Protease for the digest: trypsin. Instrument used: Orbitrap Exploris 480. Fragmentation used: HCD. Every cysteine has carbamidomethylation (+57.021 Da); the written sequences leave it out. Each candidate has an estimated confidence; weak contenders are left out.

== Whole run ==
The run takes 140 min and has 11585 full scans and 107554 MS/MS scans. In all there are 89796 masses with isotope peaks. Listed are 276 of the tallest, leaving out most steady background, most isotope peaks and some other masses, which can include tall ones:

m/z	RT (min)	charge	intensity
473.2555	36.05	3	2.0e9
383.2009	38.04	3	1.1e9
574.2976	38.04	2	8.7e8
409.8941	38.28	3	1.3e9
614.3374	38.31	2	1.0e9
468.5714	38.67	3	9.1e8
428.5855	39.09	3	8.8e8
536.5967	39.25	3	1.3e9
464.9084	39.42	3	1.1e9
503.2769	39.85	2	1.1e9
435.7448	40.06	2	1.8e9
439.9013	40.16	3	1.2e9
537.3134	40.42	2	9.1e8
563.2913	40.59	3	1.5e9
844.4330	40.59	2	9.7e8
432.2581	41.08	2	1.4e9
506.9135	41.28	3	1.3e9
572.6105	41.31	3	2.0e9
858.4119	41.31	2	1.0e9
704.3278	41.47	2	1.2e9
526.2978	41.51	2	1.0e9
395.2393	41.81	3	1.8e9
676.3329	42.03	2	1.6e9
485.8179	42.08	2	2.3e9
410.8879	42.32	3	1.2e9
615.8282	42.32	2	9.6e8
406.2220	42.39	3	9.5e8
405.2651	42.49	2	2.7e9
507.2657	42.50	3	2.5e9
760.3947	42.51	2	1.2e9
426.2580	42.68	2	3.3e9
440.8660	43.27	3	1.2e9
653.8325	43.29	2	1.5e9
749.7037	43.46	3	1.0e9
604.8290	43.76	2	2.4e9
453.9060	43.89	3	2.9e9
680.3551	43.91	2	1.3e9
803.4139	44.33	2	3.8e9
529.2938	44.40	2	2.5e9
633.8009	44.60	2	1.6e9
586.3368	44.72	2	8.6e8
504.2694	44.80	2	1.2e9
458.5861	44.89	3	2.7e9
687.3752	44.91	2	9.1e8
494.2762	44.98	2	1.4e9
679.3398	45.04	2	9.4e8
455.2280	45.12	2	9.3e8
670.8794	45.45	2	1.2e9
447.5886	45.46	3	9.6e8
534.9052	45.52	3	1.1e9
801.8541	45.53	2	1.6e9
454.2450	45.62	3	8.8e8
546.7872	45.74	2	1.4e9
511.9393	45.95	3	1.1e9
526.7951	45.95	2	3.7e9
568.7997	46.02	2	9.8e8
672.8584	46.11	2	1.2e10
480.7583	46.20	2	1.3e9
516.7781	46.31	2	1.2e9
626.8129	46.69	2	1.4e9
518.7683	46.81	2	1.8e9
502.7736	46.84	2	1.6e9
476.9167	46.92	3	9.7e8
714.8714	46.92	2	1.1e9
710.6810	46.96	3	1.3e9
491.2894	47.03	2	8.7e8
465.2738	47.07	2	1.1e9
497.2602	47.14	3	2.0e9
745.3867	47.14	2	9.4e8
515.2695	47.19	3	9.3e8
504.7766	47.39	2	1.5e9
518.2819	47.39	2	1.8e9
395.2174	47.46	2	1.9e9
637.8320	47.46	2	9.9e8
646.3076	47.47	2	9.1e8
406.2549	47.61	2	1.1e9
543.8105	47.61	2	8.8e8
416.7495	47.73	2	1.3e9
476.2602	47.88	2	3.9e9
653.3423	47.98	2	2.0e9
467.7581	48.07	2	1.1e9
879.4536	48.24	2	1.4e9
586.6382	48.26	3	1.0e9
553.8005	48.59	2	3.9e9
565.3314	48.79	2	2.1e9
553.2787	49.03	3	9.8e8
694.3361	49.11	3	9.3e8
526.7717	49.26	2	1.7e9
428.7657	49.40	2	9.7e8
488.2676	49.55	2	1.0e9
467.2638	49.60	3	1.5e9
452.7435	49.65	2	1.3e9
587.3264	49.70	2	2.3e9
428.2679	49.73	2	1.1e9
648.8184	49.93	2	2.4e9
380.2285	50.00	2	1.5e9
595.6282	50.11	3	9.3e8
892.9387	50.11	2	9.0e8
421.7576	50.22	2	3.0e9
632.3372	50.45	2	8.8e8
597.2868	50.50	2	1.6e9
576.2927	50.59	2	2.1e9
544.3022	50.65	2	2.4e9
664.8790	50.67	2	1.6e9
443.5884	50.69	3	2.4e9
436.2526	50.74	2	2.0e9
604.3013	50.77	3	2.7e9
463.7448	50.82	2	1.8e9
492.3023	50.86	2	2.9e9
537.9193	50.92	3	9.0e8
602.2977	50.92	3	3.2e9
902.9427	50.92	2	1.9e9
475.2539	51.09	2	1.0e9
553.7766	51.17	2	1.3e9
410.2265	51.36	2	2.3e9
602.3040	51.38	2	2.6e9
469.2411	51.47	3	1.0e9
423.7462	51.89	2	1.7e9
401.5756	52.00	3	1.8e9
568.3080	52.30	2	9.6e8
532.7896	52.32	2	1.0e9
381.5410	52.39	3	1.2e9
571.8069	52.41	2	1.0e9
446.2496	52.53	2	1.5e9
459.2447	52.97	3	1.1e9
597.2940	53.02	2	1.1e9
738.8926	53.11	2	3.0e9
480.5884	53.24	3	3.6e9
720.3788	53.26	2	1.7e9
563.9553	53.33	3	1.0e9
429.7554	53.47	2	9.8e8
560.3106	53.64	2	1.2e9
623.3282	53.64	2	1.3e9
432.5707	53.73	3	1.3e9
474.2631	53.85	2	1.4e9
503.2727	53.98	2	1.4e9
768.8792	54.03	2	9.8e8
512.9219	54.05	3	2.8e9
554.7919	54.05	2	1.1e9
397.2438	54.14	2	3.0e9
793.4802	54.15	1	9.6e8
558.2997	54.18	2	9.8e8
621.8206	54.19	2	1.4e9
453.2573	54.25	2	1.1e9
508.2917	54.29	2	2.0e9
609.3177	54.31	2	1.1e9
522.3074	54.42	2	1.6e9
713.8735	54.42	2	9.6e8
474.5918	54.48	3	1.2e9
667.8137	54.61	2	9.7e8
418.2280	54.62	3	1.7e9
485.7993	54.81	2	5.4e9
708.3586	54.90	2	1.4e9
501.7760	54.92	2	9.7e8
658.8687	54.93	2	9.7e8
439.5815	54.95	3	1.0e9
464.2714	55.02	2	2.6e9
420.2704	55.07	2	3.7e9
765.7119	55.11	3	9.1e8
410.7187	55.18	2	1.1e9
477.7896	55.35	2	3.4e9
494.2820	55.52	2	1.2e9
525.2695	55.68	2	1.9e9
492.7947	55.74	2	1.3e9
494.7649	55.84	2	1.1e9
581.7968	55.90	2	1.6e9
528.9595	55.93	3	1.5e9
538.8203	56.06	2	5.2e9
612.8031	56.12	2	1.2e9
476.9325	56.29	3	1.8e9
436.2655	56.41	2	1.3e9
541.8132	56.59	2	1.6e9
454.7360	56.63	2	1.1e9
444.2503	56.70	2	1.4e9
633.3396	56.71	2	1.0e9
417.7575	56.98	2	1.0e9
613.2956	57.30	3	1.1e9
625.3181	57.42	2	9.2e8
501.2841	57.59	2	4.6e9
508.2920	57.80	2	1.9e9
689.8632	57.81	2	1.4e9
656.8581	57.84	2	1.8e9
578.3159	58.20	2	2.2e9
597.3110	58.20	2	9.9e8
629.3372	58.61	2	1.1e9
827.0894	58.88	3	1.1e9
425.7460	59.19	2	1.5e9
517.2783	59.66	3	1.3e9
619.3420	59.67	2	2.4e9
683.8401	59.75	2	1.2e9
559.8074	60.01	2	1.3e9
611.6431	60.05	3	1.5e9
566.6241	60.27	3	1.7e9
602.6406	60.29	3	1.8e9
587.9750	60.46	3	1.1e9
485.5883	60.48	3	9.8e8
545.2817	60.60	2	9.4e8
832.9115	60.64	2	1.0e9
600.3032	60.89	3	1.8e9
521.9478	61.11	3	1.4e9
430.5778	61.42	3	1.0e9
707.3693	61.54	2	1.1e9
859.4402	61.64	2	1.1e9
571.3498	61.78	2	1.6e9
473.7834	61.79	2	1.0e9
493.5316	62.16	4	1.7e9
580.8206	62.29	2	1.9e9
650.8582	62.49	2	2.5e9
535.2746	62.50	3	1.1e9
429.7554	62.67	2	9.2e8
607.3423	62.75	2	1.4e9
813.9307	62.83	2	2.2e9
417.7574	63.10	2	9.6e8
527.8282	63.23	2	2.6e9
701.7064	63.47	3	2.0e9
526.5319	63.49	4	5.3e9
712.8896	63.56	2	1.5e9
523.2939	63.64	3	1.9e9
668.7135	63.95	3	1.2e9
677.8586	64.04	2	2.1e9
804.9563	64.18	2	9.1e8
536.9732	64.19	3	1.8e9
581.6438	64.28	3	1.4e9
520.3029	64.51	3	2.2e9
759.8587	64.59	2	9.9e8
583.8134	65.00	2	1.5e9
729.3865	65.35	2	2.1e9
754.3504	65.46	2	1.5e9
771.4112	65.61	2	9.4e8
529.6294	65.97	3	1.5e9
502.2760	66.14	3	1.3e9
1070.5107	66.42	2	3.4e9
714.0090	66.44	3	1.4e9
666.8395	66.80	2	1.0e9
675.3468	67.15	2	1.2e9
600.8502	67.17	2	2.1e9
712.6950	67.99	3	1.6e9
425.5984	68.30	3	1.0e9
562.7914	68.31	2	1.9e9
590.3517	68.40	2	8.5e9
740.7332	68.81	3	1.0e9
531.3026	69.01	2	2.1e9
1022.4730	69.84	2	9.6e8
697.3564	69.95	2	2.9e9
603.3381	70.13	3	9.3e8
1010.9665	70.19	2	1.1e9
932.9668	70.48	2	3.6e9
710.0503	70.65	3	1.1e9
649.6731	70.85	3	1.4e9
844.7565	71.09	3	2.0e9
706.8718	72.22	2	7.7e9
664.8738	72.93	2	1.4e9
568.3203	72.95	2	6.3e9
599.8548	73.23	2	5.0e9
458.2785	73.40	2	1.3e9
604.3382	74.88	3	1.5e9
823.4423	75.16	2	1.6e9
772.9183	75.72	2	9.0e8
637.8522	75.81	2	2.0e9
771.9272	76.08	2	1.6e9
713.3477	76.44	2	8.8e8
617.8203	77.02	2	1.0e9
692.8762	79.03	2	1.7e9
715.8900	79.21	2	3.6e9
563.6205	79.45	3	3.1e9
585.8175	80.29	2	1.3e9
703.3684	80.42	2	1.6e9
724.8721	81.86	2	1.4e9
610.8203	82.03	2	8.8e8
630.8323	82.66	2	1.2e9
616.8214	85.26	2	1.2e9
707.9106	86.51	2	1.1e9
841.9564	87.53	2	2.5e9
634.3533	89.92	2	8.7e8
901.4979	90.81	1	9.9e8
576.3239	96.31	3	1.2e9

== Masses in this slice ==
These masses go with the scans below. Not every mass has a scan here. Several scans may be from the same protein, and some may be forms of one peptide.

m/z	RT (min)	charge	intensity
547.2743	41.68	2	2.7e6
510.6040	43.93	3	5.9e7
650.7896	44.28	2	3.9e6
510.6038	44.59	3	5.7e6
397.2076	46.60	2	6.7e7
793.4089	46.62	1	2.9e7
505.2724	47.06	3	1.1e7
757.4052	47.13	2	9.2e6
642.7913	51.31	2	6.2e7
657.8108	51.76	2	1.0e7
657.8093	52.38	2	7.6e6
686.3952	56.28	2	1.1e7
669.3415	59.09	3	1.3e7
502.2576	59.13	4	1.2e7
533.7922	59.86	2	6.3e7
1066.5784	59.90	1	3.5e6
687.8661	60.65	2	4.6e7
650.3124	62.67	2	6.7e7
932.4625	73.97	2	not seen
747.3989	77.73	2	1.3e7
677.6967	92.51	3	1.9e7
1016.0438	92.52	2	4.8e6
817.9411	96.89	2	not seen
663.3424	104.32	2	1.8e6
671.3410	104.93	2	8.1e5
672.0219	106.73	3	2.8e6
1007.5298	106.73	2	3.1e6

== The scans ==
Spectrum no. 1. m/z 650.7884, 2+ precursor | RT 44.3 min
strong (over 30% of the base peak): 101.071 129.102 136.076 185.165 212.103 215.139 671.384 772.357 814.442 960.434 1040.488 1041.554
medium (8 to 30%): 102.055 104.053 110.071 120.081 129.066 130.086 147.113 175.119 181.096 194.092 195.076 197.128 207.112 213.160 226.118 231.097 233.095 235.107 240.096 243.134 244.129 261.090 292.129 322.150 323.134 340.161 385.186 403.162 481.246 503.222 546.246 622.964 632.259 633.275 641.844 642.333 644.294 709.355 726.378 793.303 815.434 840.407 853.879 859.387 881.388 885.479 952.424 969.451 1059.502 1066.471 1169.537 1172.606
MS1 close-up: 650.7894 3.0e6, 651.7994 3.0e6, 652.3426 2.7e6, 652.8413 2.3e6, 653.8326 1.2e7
Fragment matches: {"y1": 147.113, "y7": 840.407, "y8": 969.451, "y9": 1040.488, "y10": 1169.537, "b2": 261.090, "y1-H2O": 129.102, "y1-NH3": 130.086, "y8-NH3": 952.424, "a2": 233.095, "imm(E)": 102.055, "imm(M)": 104.053, "imm(Y)": 136.076}
Shortlist:
#1 MEAENDSTYIK, probability 90%

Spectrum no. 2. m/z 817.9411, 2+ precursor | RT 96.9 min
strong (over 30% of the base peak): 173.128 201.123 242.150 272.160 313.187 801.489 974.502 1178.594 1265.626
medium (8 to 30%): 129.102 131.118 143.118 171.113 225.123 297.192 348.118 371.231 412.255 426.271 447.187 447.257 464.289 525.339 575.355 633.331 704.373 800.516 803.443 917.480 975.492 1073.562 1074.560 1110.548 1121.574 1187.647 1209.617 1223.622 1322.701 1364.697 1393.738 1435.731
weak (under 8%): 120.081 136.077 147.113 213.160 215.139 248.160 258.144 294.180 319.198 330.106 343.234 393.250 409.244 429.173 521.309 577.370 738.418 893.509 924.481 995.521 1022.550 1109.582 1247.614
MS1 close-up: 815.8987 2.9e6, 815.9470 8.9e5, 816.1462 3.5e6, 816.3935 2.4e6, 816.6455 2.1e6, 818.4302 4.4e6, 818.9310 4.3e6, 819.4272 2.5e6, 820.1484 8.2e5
Fragment matches: {"y5": 575.355, "y6": 738.418, "y8": 924.481, "y9": 995.521, "y10": 1110.548, "y11": 1209.617, "y12": 1322.701, "y13": 1393.738, "b2": 242.150, "b3": 313.187, "b4": 426.271, "b5": 525.339, "b2-NH3": 225.123, "b4-NH3": 409.244, "int(PAK)": 297.192, "int(QALV)": 412.255, "int(GEYP)": 447.187, "imm(F)": 120.081, "imm(Y)": 136.077}
Shortlist:
#1 IQALVDAGEYPAKLF, probability 99%
From: Nucleotidyltransferase (DWX27_10775, A0A412P901, Bacteroides intestinalis)
Looks chimeric with: TVAVSGFGNVAWGAATK (2+, m/z 818.43): y1 147.113, b2 201.123, y2 248.160, b3 272.160, y3 319.198, b4 371.231, y5 447.257, y6 633.331, y7 704.373, y8 803.443, y9 917.480, y10 974.502, y11 1121.574, y12 1178.594, y13 1265.626, y14 1364.697, y15 1435.731

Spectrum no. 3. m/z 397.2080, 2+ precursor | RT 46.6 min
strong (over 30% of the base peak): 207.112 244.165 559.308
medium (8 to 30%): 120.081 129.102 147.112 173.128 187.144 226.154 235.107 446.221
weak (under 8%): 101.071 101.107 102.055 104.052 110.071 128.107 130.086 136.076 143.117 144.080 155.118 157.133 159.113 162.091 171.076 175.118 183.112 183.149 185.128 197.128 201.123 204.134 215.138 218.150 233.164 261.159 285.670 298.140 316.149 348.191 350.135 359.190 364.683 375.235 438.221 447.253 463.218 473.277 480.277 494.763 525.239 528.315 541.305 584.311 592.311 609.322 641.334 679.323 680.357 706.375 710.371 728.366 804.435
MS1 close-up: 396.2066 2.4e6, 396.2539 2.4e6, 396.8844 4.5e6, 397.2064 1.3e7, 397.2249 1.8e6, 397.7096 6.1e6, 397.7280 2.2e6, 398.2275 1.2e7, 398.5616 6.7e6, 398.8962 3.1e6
Fragment matches: {"y1": 147.112, "y2": 244.165, "y3": 359.190, "y4": 446.221, "y5": 559.308, "y6": 706.375, "b2": 235.107, "b3": 348.191, "y1-H2O": 129.102, "y1-NH3": 130.086, "y2-H2O": 226.154, "a2": 207.112, "int(LS-CO)": 173.128, "int(LS-H2O)": 183.112, "int(LS)": 201.123, "int(FL-CO)": 233.164, "int(FL)": 261.159, "int(LSD-H2O)": 298.140, "int(LSD)": 316.149, "int(FLSD)": 463.218, "imm(K)": 101.107, "imm(F)": 120.081}
Shortlist:
#1 SFLSDPK, probability 99%
From: Nucleotidyltransferase (DWX27_10775, A0A412P901, Bacteroides intestinalis)

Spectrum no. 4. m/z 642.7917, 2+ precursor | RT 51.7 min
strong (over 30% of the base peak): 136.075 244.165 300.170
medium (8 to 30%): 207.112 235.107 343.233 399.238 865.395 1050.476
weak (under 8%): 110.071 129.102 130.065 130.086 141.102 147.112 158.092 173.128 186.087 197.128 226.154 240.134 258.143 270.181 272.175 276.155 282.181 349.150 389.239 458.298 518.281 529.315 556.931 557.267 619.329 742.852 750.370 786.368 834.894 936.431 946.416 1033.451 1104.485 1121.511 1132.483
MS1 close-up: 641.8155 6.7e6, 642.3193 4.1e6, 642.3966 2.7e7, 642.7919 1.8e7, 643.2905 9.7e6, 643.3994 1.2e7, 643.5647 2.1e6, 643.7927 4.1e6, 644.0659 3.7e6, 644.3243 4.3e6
Fragment matches: {"y1": 147.112, "y2": 276.155, "y3": 389.239, "y4": 518.281, "y5": 619.329, "y6": 750.370, "y7": 865.395, "y8": 936.431, "y9": 1050.476, "y10": 1121.511, "b2": 235.107, "b3": 349.150, "y1-H2O": 129.102, "y1-NH3": 130.086, "y2-H2O": 258.143, "y9-NH3": 1033.451, "y10-NH3": 1104.485, "a2": 207.112, "imm(Y)": 136.075}
Shortlist:
#1 YANADMTELEK, probability 99%
From: 2-amino-3-ketobutyrate coenzyme A ligase (kbl, A0A6N2VYE3, Bacteroides intestinalis)

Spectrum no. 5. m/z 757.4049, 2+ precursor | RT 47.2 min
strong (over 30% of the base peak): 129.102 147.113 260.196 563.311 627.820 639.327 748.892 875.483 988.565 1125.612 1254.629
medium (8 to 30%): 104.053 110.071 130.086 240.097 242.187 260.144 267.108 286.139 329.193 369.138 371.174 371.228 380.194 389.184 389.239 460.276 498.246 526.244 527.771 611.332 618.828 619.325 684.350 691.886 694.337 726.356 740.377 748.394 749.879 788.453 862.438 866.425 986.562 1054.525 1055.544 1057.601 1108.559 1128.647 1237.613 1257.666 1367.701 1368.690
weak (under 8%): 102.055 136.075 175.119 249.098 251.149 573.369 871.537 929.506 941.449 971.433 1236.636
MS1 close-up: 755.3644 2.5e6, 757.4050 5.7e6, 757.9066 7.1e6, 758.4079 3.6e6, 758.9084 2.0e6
Fragment matches: {"y1": 147.113, "y2": 260.196, "y3": 389.239, "y4": 460.276, "y7": 788.453, "y8": 875.483, "y9": 988.565, "y10": 1125.612, "y10^2": 563.311, "y12^2": 691.886, "b2": 260.144, "b3": 389.184, "b4": 526.244, "b5": 639.327, "b6": 726.356, "b8": 941.449, "b9": 1054.525, "b9^2": 527.771, "b12": 1367.701, "b12^2": 684.350, "y1-H2O": 129.102, "y1-NH3": 130.086, "y2-H2O": 242.187, "y3-H2O": 371.228, "y6-NH3^2": 329.193, "y11-H2O^2": 618.828, "y11-NH3^2": 619.325, "b3-H2O": 371.174, "a4": 498.246, "a5": 611.332, "parent-H2O^2": 748.394, "parent-NH3^2": 748.892, "int(EH-H2O)": 249.098, "int(HL)": 251.149, "int(EH)": 267.108, "int(EHL)": 380.194, "imm(E)": 102.055, "imm(M)": 104.053, "imm(H)": 110.071}
Shortlist:
#1 MKEHLSNTLAEIK, probability 99%
From: 2-amino-3-ketobutyrate coenzyme A ligase (kbl, A0A6N2VYE3, Bacteroides intestinalis)

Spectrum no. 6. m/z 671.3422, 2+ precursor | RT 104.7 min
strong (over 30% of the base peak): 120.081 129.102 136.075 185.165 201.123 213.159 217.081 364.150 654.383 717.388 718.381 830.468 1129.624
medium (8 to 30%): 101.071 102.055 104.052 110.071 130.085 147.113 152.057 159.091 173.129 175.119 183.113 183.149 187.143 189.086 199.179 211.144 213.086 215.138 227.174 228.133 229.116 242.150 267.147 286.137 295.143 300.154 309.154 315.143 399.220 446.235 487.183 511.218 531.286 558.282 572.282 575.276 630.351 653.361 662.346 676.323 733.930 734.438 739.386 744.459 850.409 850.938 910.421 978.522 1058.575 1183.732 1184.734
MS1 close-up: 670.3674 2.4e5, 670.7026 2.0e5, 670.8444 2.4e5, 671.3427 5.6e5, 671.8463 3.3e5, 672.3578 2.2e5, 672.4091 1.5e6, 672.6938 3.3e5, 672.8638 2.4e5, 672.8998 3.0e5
Fragment matches: {"y1": 147.113, "y6": 718.381, "y8": 978.522, "b2": 217.081, "b3": 364.150, "b4": 511.218, "y1-H2O": 129.102, "y1-NH3": 130.085, "y6-CH4SO": 654.383, "a2": 189.086, "imm(E)": 102.055, "imm(M)": 104.052, "imm(F)": 120.081}
Shortlist:
#1 SEFFIPLM(ox)VDK, probability 99%
From: Nucleotidyltransferase (DWX27_10775, A0A412P901, Bacteroides intestinalis)
Looks chimeric with: VTEPYLVDALSFTEAEAR (3+, m/z 671.01): y1 175.119, b2 201.123, y4 446.235, y5 575.276, y6 676.323, y8 910.421

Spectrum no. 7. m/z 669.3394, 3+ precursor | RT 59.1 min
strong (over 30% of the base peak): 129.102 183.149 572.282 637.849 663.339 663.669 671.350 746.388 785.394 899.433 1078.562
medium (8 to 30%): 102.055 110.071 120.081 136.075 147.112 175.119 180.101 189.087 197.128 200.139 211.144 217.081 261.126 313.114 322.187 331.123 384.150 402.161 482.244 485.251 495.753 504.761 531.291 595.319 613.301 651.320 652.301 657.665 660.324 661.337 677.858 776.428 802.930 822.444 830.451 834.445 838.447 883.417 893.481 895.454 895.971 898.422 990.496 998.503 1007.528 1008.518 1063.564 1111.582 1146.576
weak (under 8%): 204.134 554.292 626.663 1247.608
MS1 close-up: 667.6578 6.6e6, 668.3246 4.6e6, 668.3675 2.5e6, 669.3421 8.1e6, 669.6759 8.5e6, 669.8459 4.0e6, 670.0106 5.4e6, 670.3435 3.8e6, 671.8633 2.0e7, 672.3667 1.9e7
Fragment matches: {"y1": 175.119, "y2": 322.187, "y3": 485.251, "y4": 572.282, "y5": 671.350, "y6": 785.394, "y7": 899.433, "y8": 998.503, "y9": 1111.582, "y11^2": 677.858, "y12^2": 746.388, "y13^2": 802.930, "y14^2": 838.447, "b2": 217.081, "b3": 331.123, "b4": 402.161, "b6": 652.301, "b9": 1008.518, "b9^2": 504.761, "b10^2": 554.292, "b3-H2O": 313.114, "b4-H2O": 384.150, "b9-H2O": 990.496, "b9-H2O^2": 495.753, "a1": 102.055, "a2": 189.087, "parent-H2O^3": 663.339, "parent-NH3^3": 663.669, "imm(H)": 110.071, "imm(F)": 120.081, "imm(Y)": 136.075}
Shortlist:
#1 ESNALHDKLVNNVSYFR, probability 99%
From: 2-amino-3-ketobutyrate coenzyme A ligase (kbl, A0A6N2VYE3, Bacteroides intestinalis)

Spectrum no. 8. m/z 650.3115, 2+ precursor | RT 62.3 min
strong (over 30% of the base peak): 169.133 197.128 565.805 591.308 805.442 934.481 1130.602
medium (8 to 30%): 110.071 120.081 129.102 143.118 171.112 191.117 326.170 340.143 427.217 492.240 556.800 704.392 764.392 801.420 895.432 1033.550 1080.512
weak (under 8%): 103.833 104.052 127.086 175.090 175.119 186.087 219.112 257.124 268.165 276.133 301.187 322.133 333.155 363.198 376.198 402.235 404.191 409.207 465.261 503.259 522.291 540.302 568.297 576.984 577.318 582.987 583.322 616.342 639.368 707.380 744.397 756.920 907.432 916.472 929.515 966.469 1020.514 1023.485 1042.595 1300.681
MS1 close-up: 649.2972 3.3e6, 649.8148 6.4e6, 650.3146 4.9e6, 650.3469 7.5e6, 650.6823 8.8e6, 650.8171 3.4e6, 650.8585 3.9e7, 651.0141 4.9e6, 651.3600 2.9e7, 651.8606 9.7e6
Fragment matches: {"y3": 301.187, "y4": 402.235, "y8": 764.392, "y9": 895.432, "y10": 966.469, "y11": 1023.485, "y12": 1080.512, "b2": 219.112, "b3": 276.133, "b4": 333.155, "b5": 404.191, "y1-H2O": 129.102, "a2": 191.117, "a5": 376.198, "imm(M)": 104.052, "imm(F)": 120.081}
Shortlist:
#1 AFGGAMGGFTTGPK selected as M+1, probability 90%
From: a variant or close relative of 2-amino-3-ketobutyrate coenzyme A ligase (kbl, A0A6N2VYE3, Bacteroides intestinalis)

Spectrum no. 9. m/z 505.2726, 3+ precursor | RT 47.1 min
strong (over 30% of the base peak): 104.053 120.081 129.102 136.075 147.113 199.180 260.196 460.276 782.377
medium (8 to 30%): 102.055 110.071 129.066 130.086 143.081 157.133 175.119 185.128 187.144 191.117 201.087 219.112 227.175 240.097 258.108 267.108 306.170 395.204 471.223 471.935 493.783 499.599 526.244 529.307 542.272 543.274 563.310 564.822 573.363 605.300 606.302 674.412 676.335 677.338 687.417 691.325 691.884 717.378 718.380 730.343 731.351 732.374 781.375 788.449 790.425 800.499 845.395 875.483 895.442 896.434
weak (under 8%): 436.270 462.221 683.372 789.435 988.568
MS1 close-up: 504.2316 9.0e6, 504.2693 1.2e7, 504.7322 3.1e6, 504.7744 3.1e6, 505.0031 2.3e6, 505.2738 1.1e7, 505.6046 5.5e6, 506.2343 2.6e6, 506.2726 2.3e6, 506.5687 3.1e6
The same neutral mass as scan 5, at another charge and at about the same time. Shared peaks include scan 5's y1, y2, y4, y7, y8, y9, y10^2 and y12^2.
Fragment matches: {"y1": 147.113, "y2": 260.196, "y4": 460.276, "y5": 573.363, "y6": 674.412, "y7": 788.449, "y8": 875.483, "y9": 988.568, "y10^2": 563.310, "y12^2": 691.884, "b4": 526.244, "b8^2": 471.223, "y1-H2O": 129.102, "y1-NH3": 130.086, "y12-NH3^2": 683.372, "b8-H2O^2": 462.221, "parent-NH3^3": 499.599, "int(KEH)": 395.204, "imm(E)": 102.055, "imm(M)": 104.053, "imm(H)": 110.071}
Shortlist:
#1 MKEHLSNTLAEIK, probability 99%
From: 2-amino-3-ketobutyrate coenzyme A ligase (kbl, A0A6N2VYE3, Bacteroides intestinalis)

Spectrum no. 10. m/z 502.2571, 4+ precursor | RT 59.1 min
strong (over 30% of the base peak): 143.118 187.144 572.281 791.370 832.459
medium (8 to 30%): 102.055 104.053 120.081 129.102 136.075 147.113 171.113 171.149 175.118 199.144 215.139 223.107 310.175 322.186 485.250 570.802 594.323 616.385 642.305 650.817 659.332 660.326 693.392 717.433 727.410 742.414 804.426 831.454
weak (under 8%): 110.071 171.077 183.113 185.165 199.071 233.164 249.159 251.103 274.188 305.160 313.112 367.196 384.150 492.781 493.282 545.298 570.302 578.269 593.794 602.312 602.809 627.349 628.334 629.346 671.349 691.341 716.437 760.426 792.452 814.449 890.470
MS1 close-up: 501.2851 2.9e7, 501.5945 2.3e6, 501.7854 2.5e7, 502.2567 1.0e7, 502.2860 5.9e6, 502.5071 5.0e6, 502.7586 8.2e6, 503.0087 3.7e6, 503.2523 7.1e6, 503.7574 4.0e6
Same neutral mass as scan 7, in a different charge state and at about the same time. The peaks in common include scan 7's y1, y2, y3, y4 and y5.
Fragment matches: {"y1": 175.118, "y2": 322.186, "y3": 485.250, "y4": 572.281, "y5": 671.349, "y2-NH3": 305.160, "b2-H2O": 199.071, "b3-H2O": 313.112, "b4-H2O": 384.150, "b11-H2O^2": 602.312, "b12-H2O^2": 659.332, "a1": 102.055, "imm(H)": 110.071, "imm(F)": 120.081, "imm(Y)": 136.075, "b11-H2O^2 13C": 602.809}
Shortlist:
#1 ESNALHDKLVNNVSYFR, probability 90%
From: 2-amino-3-ketobutyrate coenzyme A ligase (kbl, A0A6N2VYE3, Bacteroides intestinalis)

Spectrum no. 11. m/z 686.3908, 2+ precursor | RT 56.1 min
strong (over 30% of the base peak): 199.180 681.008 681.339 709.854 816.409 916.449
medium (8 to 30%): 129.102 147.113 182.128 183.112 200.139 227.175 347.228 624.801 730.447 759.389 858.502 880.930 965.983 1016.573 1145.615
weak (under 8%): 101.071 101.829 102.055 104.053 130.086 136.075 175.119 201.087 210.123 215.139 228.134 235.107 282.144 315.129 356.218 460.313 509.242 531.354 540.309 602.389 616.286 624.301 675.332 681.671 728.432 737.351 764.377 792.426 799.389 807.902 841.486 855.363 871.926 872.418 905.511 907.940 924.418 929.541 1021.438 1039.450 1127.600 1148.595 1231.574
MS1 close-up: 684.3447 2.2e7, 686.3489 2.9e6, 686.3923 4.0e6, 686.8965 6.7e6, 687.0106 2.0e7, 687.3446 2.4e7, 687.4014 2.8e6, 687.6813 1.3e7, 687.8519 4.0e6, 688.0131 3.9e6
Fragment matches: {"y1": 147.113, "y3": 347.228, "y4": 460.313, "y5": 531.354, "y6": 602.389, "y7": 730.447, "y8": 858.502, "y9": 929.541, "y10": 1016.573, "y11": 1145.615, "b2": 227.175, "b3": 356.218, "y1-H2O": 129.102, "y1-NH3": 130.086, "y11-H2O": 1127.600, "a2": 199.180, "imm(Q)": 101.071, "imm(E)": 102.055}
Shortlist:
#1 LIESAQQAAITVK, probability 90%
From: 2-amino-3-ketobutyrate coenzyme A ligase (kbl, A0A6N2VYE3, Bacteroides intestinalis)
Looks chimeric with: VVEHECTPSILGM(ox)VDKVK (3+, m/z 686.35): y7 792.426, b7 855.363, y8 905.511, b9 1039.450

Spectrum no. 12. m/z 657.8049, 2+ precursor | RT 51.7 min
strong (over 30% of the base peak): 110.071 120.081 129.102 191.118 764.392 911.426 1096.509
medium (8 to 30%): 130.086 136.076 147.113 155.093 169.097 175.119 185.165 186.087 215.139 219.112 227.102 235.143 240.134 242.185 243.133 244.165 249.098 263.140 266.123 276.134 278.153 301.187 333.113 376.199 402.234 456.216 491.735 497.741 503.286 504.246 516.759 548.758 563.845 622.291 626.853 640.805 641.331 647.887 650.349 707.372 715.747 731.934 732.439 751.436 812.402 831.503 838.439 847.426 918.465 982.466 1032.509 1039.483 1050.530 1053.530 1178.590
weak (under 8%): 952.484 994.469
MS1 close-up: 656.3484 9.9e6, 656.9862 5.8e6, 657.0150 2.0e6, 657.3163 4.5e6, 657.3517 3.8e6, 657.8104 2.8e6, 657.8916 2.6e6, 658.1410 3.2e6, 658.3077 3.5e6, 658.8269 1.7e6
Fragment matches: {"y1": 147.113, "y2": 244.165, "y3": 301.187, "y4": 402.234, "y5": 503.286, "y6": 650.349, "y7": 707.372, "y8": 764.392, "y9": 911.426, "y9^2": 456.216, "y10": 982.466, "y10^2": 491.735, "y11": 1039.483, "y12": 1096.509, "y12^2": 548.758, "y13^2": 622.291, "b2": 219.112, "b3": 276.134, "y1-H2O": 129.102, "y1-NH3": 130.086, "y9-CH4SO": 847.426, "y10-CH4SO": 918.465, "y12-CH4SO": 1032.509, "y12-CH4SO^2": 516.759, "a2": 191.118, "int(GGA)": 186.087, "imm(F)": 120.081}
Shortlist:
#1 AFGGAM(ox)GGFTTGPK, probability 90%
From: a variant or close relative of 2-amino-3-ketobutyrate coenzyme A ligase (kbl, A0A6N2VYE3, Bacteroides intestinalis)
Looks chimeric with: HQSIAQFPEMK (2+, m/z 658.33): b2 266.123, y2 278.153, y4 504.246, b7 812.402, y9 1050.530, y10 1178.590

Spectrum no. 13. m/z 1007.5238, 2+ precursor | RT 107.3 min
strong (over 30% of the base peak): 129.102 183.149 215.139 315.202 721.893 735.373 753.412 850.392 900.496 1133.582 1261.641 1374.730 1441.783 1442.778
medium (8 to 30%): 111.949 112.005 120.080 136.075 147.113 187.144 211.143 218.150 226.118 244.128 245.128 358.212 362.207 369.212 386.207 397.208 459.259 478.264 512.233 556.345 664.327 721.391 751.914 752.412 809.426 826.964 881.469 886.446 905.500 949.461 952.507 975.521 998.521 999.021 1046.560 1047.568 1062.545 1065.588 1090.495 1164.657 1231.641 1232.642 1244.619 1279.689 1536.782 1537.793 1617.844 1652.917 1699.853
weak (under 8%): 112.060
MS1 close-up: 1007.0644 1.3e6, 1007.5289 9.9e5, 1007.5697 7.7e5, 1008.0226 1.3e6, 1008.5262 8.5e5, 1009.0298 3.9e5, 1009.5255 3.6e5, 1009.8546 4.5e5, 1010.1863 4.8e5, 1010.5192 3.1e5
Fragment matches: {"y1": 147.113, "y2": 218.150, "y3": 315.202, "y4": 478.264, "y6": 664.327, "y8": 850.392, "y9": 949.461, "y10": 1062.545, "y11": 1133.582, "y12": 1261.641, "y13": 1374.730, "y14^2": 751.914, "y15": 1617.844, "y15^2": 809.426, "b4": 397.208, "b5": 512.233, "b7": 753.412, "b8": 881.469, "b9": 952.507, "b10": 1065.588, "b11": 1164.657, "b12": 1279.689, "b15": 1536.782, "b16": 1699.853, "y1-H2O": 129.102, "y12-NH3": 1244.619, "a4": 369.212, "parent-H2O^2": 998.521, "parent-NH3^2": 999.021, "int(DK)": 244.128, "imm(Y)": 136.075, "y14^2 13C": 752.412, "b15 13C": 1537.793}
Shortlist:
#1 (pyro)-QSVVDKIQALVDAGEYPAK, probability 99%
From: Nucleotidyltransferase (DWX27_10775, A0A412P901, Bacteroides intestinalis)
Looks chimeric with: TIFPIPLGQAASFNPQIAK (2+, m/z 1007.06): b2 215.139, b3 362.207, b4 459.259, y5 556.345, y9 975.521, y10 1046.560, y12 1231.641, y14 1441.783

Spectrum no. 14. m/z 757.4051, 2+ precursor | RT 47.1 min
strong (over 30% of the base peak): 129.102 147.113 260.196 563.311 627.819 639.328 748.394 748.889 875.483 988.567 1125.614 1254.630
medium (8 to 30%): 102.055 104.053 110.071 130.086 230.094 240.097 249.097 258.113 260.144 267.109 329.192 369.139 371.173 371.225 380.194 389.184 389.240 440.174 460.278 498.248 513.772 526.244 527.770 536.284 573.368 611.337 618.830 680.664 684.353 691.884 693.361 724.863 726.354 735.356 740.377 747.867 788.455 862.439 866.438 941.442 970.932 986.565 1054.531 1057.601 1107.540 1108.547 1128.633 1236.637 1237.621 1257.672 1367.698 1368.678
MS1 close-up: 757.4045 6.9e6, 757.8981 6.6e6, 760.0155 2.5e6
Same neutral mass as scan 9, in a different charge state and at about the same time. The peaks in common include scan 9's y2, y4, y5, y7, y8, y9, y10^2 and y12^2.
Fragment matches: {"y1": 147.113, "y2": 260.196, "y3": 389.240, "y4": 460.278, "y5": 573.368, "y7": 788.455, "y8": 875.483, "y9": 988.567, "y10": 1125.614, "y10^2": 563.311, "y12^2": 691.884, "b2": 260.144, "b3": 389.184, "b4": 526.244, "b5": 639.328, "b6": 726.354, "b8": 941.442, "b9": 1054.531, "b9^2": 527.770, "b11": 1254.630, "b11^2": 627.819, "b12": 1367.698, "b12^2": 684.353, "y1-H2O": 129.102, "y1-NH3": 130.086, "y3-H2O": 371.225, "y6-NH3^2": 329.192, "y11-H2O": 1236.637, "y11-NH3": 1237.621, "y11-H2O^2": 618.830, "b3-H2O": 371.173, "b10-NH3": 1108.547, "a4": 498.248, "a5": 611.337, "parent-H2O^2": 748.394, "parent-NH3^2": 748.889, "int(EH-H2O)": 249.097, "int(EH)": 267.109, "int(EHL)": 380.194, "imm(E)": 102.055, "imm(M)": 104.053, "imm(H)": 110.071}
Shortlist:
#1 MKEHLSNTLAEIK, probability 99%
From: 2-amino-3-ketobutyrate coenzyme A ligase (kbl, A0A6N2VYE3, Bacteroides intestinalis)

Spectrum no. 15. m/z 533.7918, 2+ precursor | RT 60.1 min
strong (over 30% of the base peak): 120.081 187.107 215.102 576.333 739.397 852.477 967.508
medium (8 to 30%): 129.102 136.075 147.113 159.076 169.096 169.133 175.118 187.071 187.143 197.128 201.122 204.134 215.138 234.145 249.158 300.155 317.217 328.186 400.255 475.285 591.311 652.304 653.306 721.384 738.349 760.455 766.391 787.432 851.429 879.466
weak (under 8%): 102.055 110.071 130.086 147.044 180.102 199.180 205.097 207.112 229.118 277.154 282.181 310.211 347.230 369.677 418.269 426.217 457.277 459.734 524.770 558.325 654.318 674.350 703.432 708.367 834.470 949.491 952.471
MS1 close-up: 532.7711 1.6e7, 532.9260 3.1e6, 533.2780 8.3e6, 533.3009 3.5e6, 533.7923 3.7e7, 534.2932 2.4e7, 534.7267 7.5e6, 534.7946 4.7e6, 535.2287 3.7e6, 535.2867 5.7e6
Fragment matches: {"y1": 147.113, "y2": 204.134, "y3": 317.217, "y4": 418.269, "y5": 475.285, "y6": 576.333, "y7": 739.397, "y8": 852.477, "y9": 967.508, "b2": 215.102, "b3": 328.186, "y1-H2O": 129.102, "y1-NH3": 130.086, "y4-H2O": 400.255, "y5-H2O": 457.277, "y6-H2O": 558.325, "y7-H2O": 721.384, "y8-H2O": 834.470, "y9-H2O": 949.491, "a2": 187.107, "int(TG)": 159.076, "int(TL-CO)": 187.143, "int(TL-H2O)": 197.128, "int(DI-CO)": 201.122, "int(TL)": 215.138, "int(DI)": 229.118, "int(IY-CO)": 249.158, "int(IY)": 277.154, "imm(Y)": 136.075}
Shortlist:
#1 VDIYTGTLGK, probability 99%
From: 2-amino-3-ketobutyrate coenzyme A ligase (kbl, A0A6N2VYE3, Bacteroides intestinalis)

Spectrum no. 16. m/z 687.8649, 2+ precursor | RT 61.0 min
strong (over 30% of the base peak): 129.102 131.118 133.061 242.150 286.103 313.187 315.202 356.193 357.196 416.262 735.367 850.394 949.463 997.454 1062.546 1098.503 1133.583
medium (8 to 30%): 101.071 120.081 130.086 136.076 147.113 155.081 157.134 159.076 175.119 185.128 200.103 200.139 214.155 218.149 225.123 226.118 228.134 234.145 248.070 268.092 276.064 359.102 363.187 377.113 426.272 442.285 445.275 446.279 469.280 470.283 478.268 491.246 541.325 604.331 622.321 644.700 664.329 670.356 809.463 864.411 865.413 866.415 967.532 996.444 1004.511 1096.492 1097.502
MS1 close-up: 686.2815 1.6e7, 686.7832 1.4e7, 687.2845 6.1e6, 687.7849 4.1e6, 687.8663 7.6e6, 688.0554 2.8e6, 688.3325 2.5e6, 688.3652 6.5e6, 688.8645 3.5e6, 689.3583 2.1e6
Compared with scan 2, the neutral mass is about 260.15 Da lighter. The peaks in common include that scan's b2, b3 and b4. Moved by the same mass: scan 2's y5 to 315.202 (y3 here), y6 to 478.268 (y4 here), y8 to 664.329 (y6 here), y9 to 735.367 (y7 here), y10 to 850.394 (y8 here).
Fragment matches: {"y1": 147.113, "y2": 218.149, "y3": 315.202, "y4": 478.268, "y6": 664.329, "y7": 735.367, "y8": 850.394, "y9": 949.463, "y10": 1062.546, "y11": 1133.583, "b2": 242.150, "b3": 313.187, "b4": 426.272, "y1-H2O": 129.102, "y1-NH3": 130.086, "y2-H2O": 200.139, "y12-H2O^2": 622.321, "b2-NH3": 225.123, "a2": 214.155, "int(AL-CO)": 157.134, "int(AL)": 185.128, "int(QA)": 200.103, "imm(Q)": 101.071, "imm(Y)": 136.076}
Shortlist:
#1 IQALVDAGEYPAK, probability 99%
From: Nucleotidyltransferase (DWX27_10775, A0A412P901, Bacteroides intestinalis)
Looks chimeric with: DCTMEMLQESK (2+, m/z 686.28): y2 234.145, b2 276.064, y3 363.187, b3 377.113, y4 491.246, y5 604.331, y7 864.411

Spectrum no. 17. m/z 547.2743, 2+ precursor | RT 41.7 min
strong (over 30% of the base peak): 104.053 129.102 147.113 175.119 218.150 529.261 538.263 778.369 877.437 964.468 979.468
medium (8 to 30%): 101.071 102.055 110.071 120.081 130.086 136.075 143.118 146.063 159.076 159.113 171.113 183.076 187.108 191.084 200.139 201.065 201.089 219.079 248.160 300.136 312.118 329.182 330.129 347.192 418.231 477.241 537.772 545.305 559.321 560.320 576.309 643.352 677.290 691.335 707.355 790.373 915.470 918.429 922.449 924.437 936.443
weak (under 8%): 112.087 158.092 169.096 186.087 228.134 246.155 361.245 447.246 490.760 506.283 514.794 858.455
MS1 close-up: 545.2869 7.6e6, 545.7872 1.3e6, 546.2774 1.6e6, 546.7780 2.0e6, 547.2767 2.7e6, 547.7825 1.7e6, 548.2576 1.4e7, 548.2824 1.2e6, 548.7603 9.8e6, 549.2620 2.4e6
Fragment matches: {"y1": 175.119, "y4": 545.305, "y7": 936.443, "b5": 677.290, "b6": 790.373, "b7": 918.429, "y1-NH3": 158.092, "parent-H2O^2": 537.772, "parent-NH3^2": 538.263, "imm(Q)": 101.071, "imm(E)": 102.055, "imm(R-NH3)": 112.087, "imm(F)": 120.081}
Shortlist:
#1 RFEDELQR selected as M+1, probability 35%
#2 TAM(ox)IGWEAAK, probability 25%
#3 anything else, probability 40%
From: Biotin/lipoyl-binding protein (DW712_00480, A0A414LKQ7, Bacteroides intestinalis), if the peptide is right
Looks chimeric with: MSVSDVSSQR (2+, m/z 548.26): b2 219.079, y4 477.241, y5 576.309, y6 691.335, y7 778.369, y8 877.437, y9 964.468

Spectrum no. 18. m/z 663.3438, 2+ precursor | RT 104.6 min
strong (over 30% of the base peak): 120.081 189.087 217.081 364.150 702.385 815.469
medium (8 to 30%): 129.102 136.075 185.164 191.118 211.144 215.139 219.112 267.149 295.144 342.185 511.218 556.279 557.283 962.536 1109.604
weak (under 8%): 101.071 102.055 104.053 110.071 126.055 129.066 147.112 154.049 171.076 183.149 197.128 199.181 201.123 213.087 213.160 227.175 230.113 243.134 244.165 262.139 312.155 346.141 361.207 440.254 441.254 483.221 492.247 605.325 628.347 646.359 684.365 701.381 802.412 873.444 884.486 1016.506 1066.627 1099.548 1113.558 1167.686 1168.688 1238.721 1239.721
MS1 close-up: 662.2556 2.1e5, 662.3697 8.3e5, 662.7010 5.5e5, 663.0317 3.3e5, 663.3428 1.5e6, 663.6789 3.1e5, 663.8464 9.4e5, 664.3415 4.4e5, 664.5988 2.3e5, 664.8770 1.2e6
Relative to scan 6, the neutral mass is about 16.00 Da lighter. The peaks in common include scan 6's b2, b3, b4 and y1. Shifted by that mass: scan 6's y6 to 702.385, y8 to 962.536.
Fragment matches: {"y1": 147.112, "y2": 262.139, "y3": 361.207, "y4": 492.247, "y5": 605.325, "y6": 702.385, "y7": 815.469, "y8": 962.536, "y9": 1109.604, "b2": 217.081, "b3": 364.150, "b4": 511.218, "y1-H2O": 129.102, "b3-H2O": 346.141, "a2": 189.087, "a4": 483.221, "int(IP-CO)": 183.149, "int(IP)": 211.144, "int(FF-CO)": 267.149, "int(FF)": 295.144, "int(PLM)": 342.185, "int(PLMV)": 441.254, "int(PLMVD)": 556.279, "imm(E)": 102.055, "imm(M)": 104.053, "imm(F)": 120.081}
Shortlist:
#1 SEFFIPLMVDK, probability 99%
From: Nucleotidyltransferase (DWX27_10775, A0A412P901, Bacteroides intestinalis)

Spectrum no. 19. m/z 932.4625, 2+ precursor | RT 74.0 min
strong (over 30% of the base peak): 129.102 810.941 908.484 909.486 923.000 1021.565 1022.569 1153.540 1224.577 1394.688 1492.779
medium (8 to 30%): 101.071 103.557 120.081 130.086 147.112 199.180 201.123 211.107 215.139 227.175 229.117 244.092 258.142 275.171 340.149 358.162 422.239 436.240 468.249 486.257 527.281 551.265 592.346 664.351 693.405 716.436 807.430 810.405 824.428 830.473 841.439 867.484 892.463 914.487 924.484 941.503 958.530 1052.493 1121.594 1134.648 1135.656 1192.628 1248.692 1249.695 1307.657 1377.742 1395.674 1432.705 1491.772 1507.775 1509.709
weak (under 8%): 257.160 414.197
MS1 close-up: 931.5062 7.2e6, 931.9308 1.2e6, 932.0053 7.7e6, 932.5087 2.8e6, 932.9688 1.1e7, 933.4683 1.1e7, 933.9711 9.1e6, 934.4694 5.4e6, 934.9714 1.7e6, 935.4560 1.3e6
Fragment matches: {"y1": 147.112, "y4": 436.240, "y5": 551.265, "y6": 664.351, "y8": 892.463, "y9": 1052.493, "y10": 1153.540, "y11": 1224.577, "y13": 1394.688, "y14": 1509.709, "b2": 227.175, "b5": 527.281, "y1-H2O": 129.102, "y1-NH3": 130.086, "a2": 199.180, "int(IQDG)": 414.197, "imm(Q)": 101.071}
Shortlist:
#1 LIQDGIATCEVLDTTSK, probability 90%
From: Nucleotidyltransferase (DWX27_10775, A0A412P901, Bacteroides intestinalis)
Looks chimeric with: ELKDQNILTNTGLFQK (2+, m/z 931.50): y2 275.171, y3 422.239, b4 486.257, y5 592.346, y7 807.430, b7 841.439, y8 908.484, y9 1021.565, y10 1134.648, y11 1248.692, y13 1491.772

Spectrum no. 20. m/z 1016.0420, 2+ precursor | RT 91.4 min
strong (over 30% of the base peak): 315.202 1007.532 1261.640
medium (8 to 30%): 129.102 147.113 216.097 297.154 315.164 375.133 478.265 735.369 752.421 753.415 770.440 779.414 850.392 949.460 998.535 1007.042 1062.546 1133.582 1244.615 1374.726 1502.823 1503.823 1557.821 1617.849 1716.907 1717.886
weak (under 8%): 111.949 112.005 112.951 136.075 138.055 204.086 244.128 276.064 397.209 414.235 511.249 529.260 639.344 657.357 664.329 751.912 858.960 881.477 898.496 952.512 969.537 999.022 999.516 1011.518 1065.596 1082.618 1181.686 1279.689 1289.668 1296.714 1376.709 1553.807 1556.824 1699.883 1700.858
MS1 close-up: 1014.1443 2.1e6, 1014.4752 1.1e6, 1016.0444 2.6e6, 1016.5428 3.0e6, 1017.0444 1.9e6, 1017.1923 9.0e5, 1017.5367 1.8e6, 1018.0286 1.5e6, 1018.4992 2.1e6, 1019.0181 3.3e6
Compared with scan 13, the neutral mass is about 17.04 Da heavier. Shared peaks include scan 13's y8, y9, y10, y11, y12, y13, y14^2 and y15. Moved by the same mass: scan 13's b4 to 414.235, b5 to 529.260, b7 to 770.440, b8 to 898.496, b9 to 969.537.
Fragment matches: {"y1": 147.113, "y3": 315.202, "y4": 478.265, "y6": 664.329, "y7": 735.369, "y8": 850.392, "y9": 949.460, "y10": 1062.546, "y11": 1133.582, "y12": 1261.640, "y13": 1374.726, "y14": 1502.823, "y14^2": 751.912, "y15": 1617.849, "b2": 216.097, "b3": 315.164, "b4": 414.235, "b5": 529.260, "b6": 657.357, "b7": 770.440, "b8": 898.496, "b9": 969.537, "b10": 1082.618, "b11": 1181.686, "b12": 1296.714, "b15": 1553.807, "y1-H2O": 129.102, "y12-NH3": 1244.615, "b3-H2O": 297.154, "b4-NH3": 397.209, "b5-H2O": 511.249, "b6-H2O": 639.344, "b7-H2O": 752.421, "b7-NH3": 753.415, "b8-NH3": 881.477, "b9-NH3": 952.512, "b10-NH3": 1065.596, "b12-NH3": 1279.689, "parent-H2O^2": 1007.042, "parent-NH3^2": 1007.532, "int(DK)": 244.128, "imm(Y)": 136.075, "y14 13C": 1503.823}
Shortlist:
#1 QSVVDKIQALVDAGEYPAK, probability 99%
From: Nucleotidyltransferase (DWX27_10775, A0A412P901, Bacteroides intestinalis)

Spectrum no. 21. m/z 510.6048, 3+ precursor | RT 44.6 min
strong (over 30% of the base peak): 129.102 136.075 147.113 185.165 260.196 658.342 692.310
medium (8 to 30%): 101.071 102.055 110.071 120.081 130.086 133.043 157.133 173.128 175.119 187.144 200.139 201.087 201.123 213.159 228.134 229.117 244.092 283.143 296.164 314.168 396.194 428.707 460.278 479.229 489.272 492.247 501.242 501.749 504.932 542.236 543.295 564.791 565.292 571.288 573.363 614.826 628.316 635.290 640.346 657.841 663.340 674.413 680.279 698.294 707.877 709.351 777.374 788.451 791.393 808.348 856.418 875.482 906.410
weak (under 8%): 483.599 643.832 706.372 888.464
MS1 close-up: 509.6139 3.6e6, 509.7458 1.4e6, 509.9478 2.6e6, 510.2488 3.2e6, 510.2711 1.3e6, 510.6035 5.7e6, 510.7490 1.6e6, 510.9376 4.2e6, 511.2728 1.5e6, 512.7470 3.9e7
Against scan 9, the neutral mass is about 16.00 Da heavier. The peaks in common include scan 9's y1, y2, y4, y5, y6, y7 and y8. Shifted by that mass, divided by the ion's charge: that scan's b4 to 542.236, b8^2 to 479.229.
Fragment matches: {"y1": 147.113, "y2": 260.196, "y4": 460.278, "y5": 573.363, "y6": 674.413, "y7": 788.451, "y8": 875.482, "b4": 542.236, "b7^2": 428.707, "b8^2": 479.229, "b10^2": 571.288, "y1-H2O": 129.102, "y1-NH3": 130.086, "parent-CH4SO^3": 489.272, "parent-NH3^3": 504.932, "imm(E)": 102.055, "imm(H)": 110.071}
Shortlist:
#1 M(ox)KEHLSNTLAEIK, probability 99%
From: 2-amino-3-ketobutyrate coenzyme A ligase (kbl, A0A6N2VYE3, Bacteroides intestinalis)

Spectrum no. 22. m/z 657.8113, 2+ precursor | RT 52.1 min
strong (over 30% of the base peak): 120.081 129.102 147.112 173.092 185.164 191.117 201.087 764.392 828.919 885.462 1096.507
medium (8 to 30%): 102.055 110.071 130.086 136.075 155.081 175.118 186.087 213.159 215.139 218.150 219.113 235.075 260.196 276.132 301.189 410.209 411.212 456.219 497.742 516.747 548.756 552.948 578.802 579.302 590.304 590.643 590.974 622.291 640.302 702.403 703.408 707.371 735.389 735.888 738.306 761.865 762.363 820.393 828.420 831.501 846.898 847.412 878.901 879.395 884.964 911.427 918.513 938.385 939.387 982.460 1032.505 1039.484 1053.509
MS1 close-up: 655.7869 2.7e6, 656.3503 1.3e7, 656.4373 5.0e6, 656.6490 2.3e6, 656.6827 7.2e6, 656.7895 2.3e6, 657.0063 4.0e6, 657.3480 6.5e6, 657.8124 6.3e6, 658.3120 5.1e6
The same precursor as scan 12 and at about the same time. Recurring here: scan 12's y8, y9, y9^2, y10, y11, y12, y12^2 and y13^2.
Fragment matches: {"y1": 147.112, "y3": 301.189, "y7": 707.371, "y8": 764.392, "y9": 911.427, "y9^2": 456.219, "y10": 982.460, "y11": 1039.484, "y12": 1096.507, "y12^2": 548.756, "y13^2": 622.291, "b2": 219.113, "b3": 276.132, "y1-H2O": 129.102, "y1-NH3": 130.086, "y12-CH4SO": 1032.505, "a2": 191.117, "int(GGA)": 186.087, "imm(F)": 120.081}
Shortlist:
#1 AFGGAM(ox)GGFTTGPK, probability 99%
From: a variant or close relative of 2-amino-3-ketobutyrate coenzyme A ligase (kbl, A0A6N2VYE3, Bacteroides intestinalis)

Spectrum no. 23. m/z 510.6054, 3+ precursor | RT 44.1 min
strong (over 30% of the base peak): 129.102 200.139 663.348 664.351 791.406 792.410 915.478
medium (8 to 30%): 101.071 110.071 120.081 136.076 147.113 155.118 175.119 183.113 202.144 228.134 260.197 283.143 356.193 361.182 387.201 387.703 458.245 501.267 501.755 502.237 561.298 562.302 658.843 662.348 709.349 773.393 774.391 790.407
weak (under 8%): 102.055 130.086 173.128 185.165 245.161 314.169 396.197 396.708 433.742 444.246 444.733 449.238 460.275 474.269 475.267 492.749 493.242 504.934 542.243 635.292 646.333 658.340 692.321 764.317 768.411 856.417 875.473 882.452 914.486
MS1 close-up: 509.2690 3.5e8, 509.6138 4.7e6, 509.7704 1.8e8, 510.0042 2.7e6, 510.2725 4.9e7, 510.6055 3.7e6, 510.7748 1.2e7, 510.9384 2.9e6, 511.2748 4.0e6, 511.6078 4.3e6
The same precursor as scan 21. Recurring here: scan 21's b4, y1, y2, y4 and y8.
Fragment matches: {"y1": 147.113, "y2": 260.197, "y4": 460.275, "y8": 875.473, "b4": 542.243, "y1-H2O": 129.102, "y1-NH3": 130.086, "parent-NH3^3": 504.934, "imm(E)": 102.055, "imm(H)": 110.071}
Shortlist:
#1 M(ox)KEHLSNTLAEIK, probability 90%
From: 2-amino-3-ketobutyrate coenzyme A ligase (kbl, A0A6N2VYE3, Bacteroides intestinalis)
Looks chimeric with: NLQTSLGER (2+, m/z 509.27): y1 175.119, b2 228.134, b3 356.193, y3 361.182, y4 474.269, y5 561.298, y6 662.348, y7 790.407

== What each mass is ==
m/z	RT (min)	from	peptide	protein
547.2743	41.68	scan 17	RFEDELQR selected as M+1 (only a guess)	Biotin/lipoyl-binding protein (A0A414LKQ7), if the peptide is right
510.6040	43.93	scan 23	M(ox)KEHLSNTLAEIK	kbl
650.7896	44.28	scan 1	MEAENDSTYIK	-
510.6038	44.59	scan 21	M(ox)KEHLSNTLAEIK	kbl
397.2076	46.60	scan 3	SFLSDPK	Nucleotidyltransferase (A0A412P901)
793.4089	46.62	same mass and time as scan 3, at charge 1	SFLSDPK	Nucleotidyltransferase (A0A412P901)
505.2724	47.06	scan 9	MKEHLSNTLAEIK	kbl
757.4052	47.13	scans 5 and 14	MKEHLSNTLAEIK	kbl
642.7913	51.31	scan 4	YANADMTELEK	kbl
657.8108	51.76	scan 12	AFGGAM(ox)GGFTTGPK	a variant or close relative of kbl
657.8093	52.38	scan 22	AFGGAM(ox)GGFTTGPK	a variant or close relative of kbl
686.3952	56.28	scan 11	LIESAQQAAITVK	kbl
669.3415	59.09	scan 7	ESNALHDKLVNNVSYFR	kbl
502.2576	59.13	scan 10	ESNALHDKLVNNVSYFR	kbl
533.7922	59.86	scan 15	VDIYTGTLGK	kbl
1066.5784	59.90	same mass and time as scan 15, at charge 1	VDIYTGTLGK	kbl
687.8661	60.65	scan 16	IQALVDAGEYPAK	Nucleotidyltransferase (A0A412P901)
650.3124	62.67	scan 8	AFGGAMGGFTTGPK selected as M+1	a variant or close relative of kbl
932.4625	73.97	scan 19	LIQDGIATCEVLDTTSK	Nucleotidyltransferase (A0A412P901)
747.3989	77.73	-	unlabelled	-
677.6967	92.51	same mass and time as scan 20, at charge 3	QSVVDKIQALVDAGEYPAK	Nucleotidyltransferase (A0A412P901)
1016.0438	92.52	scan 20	QSVVDKIQALVDAGEYPAK	Nucleotidyltransferase (A0A412P901)
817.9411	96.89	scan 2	IQALVDAGEYPAKLF	Nucleotidyltransferase (A0A412P901)
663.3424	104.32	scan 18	SEFFIPLMVDK	Nucleotidyltransferase (A0A412P901)
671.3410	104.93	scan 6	SEFFIPLM(ox)VDK	Nucleotidyltransferase (A0A412P901)
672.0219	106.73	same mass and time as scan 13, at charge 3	(pyro)-QSVVDKIQALVDAGEYPAK	Nucleotidyltransferase (A0A412P901)
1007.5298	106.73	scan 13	(pyro)-QSVVDKIQALVDAGEYPAK	Nucleotidyltransferase (A0A412P901)

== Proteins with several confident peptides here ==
- Scans 2, 3, 6, 13, 16, 18, 19 and 20: 6 peptides of Nucleotidyltransferase (DWX27_10775, A0A412P901, Bacteroides intestinalis). These scans cover residues 232-238, 245-272 and 283-303 of its 303 residues.
- Scans 4, 5, 7, 8, 9, 10, 11, 12, 14, 15, 21, 22 and 23: 6 peptides of 2-amino-3-ketobutyrate coenzyme A ligase (kbl, A0A6N2VYE3, Bacteroides intestinalis) or of its close relatives.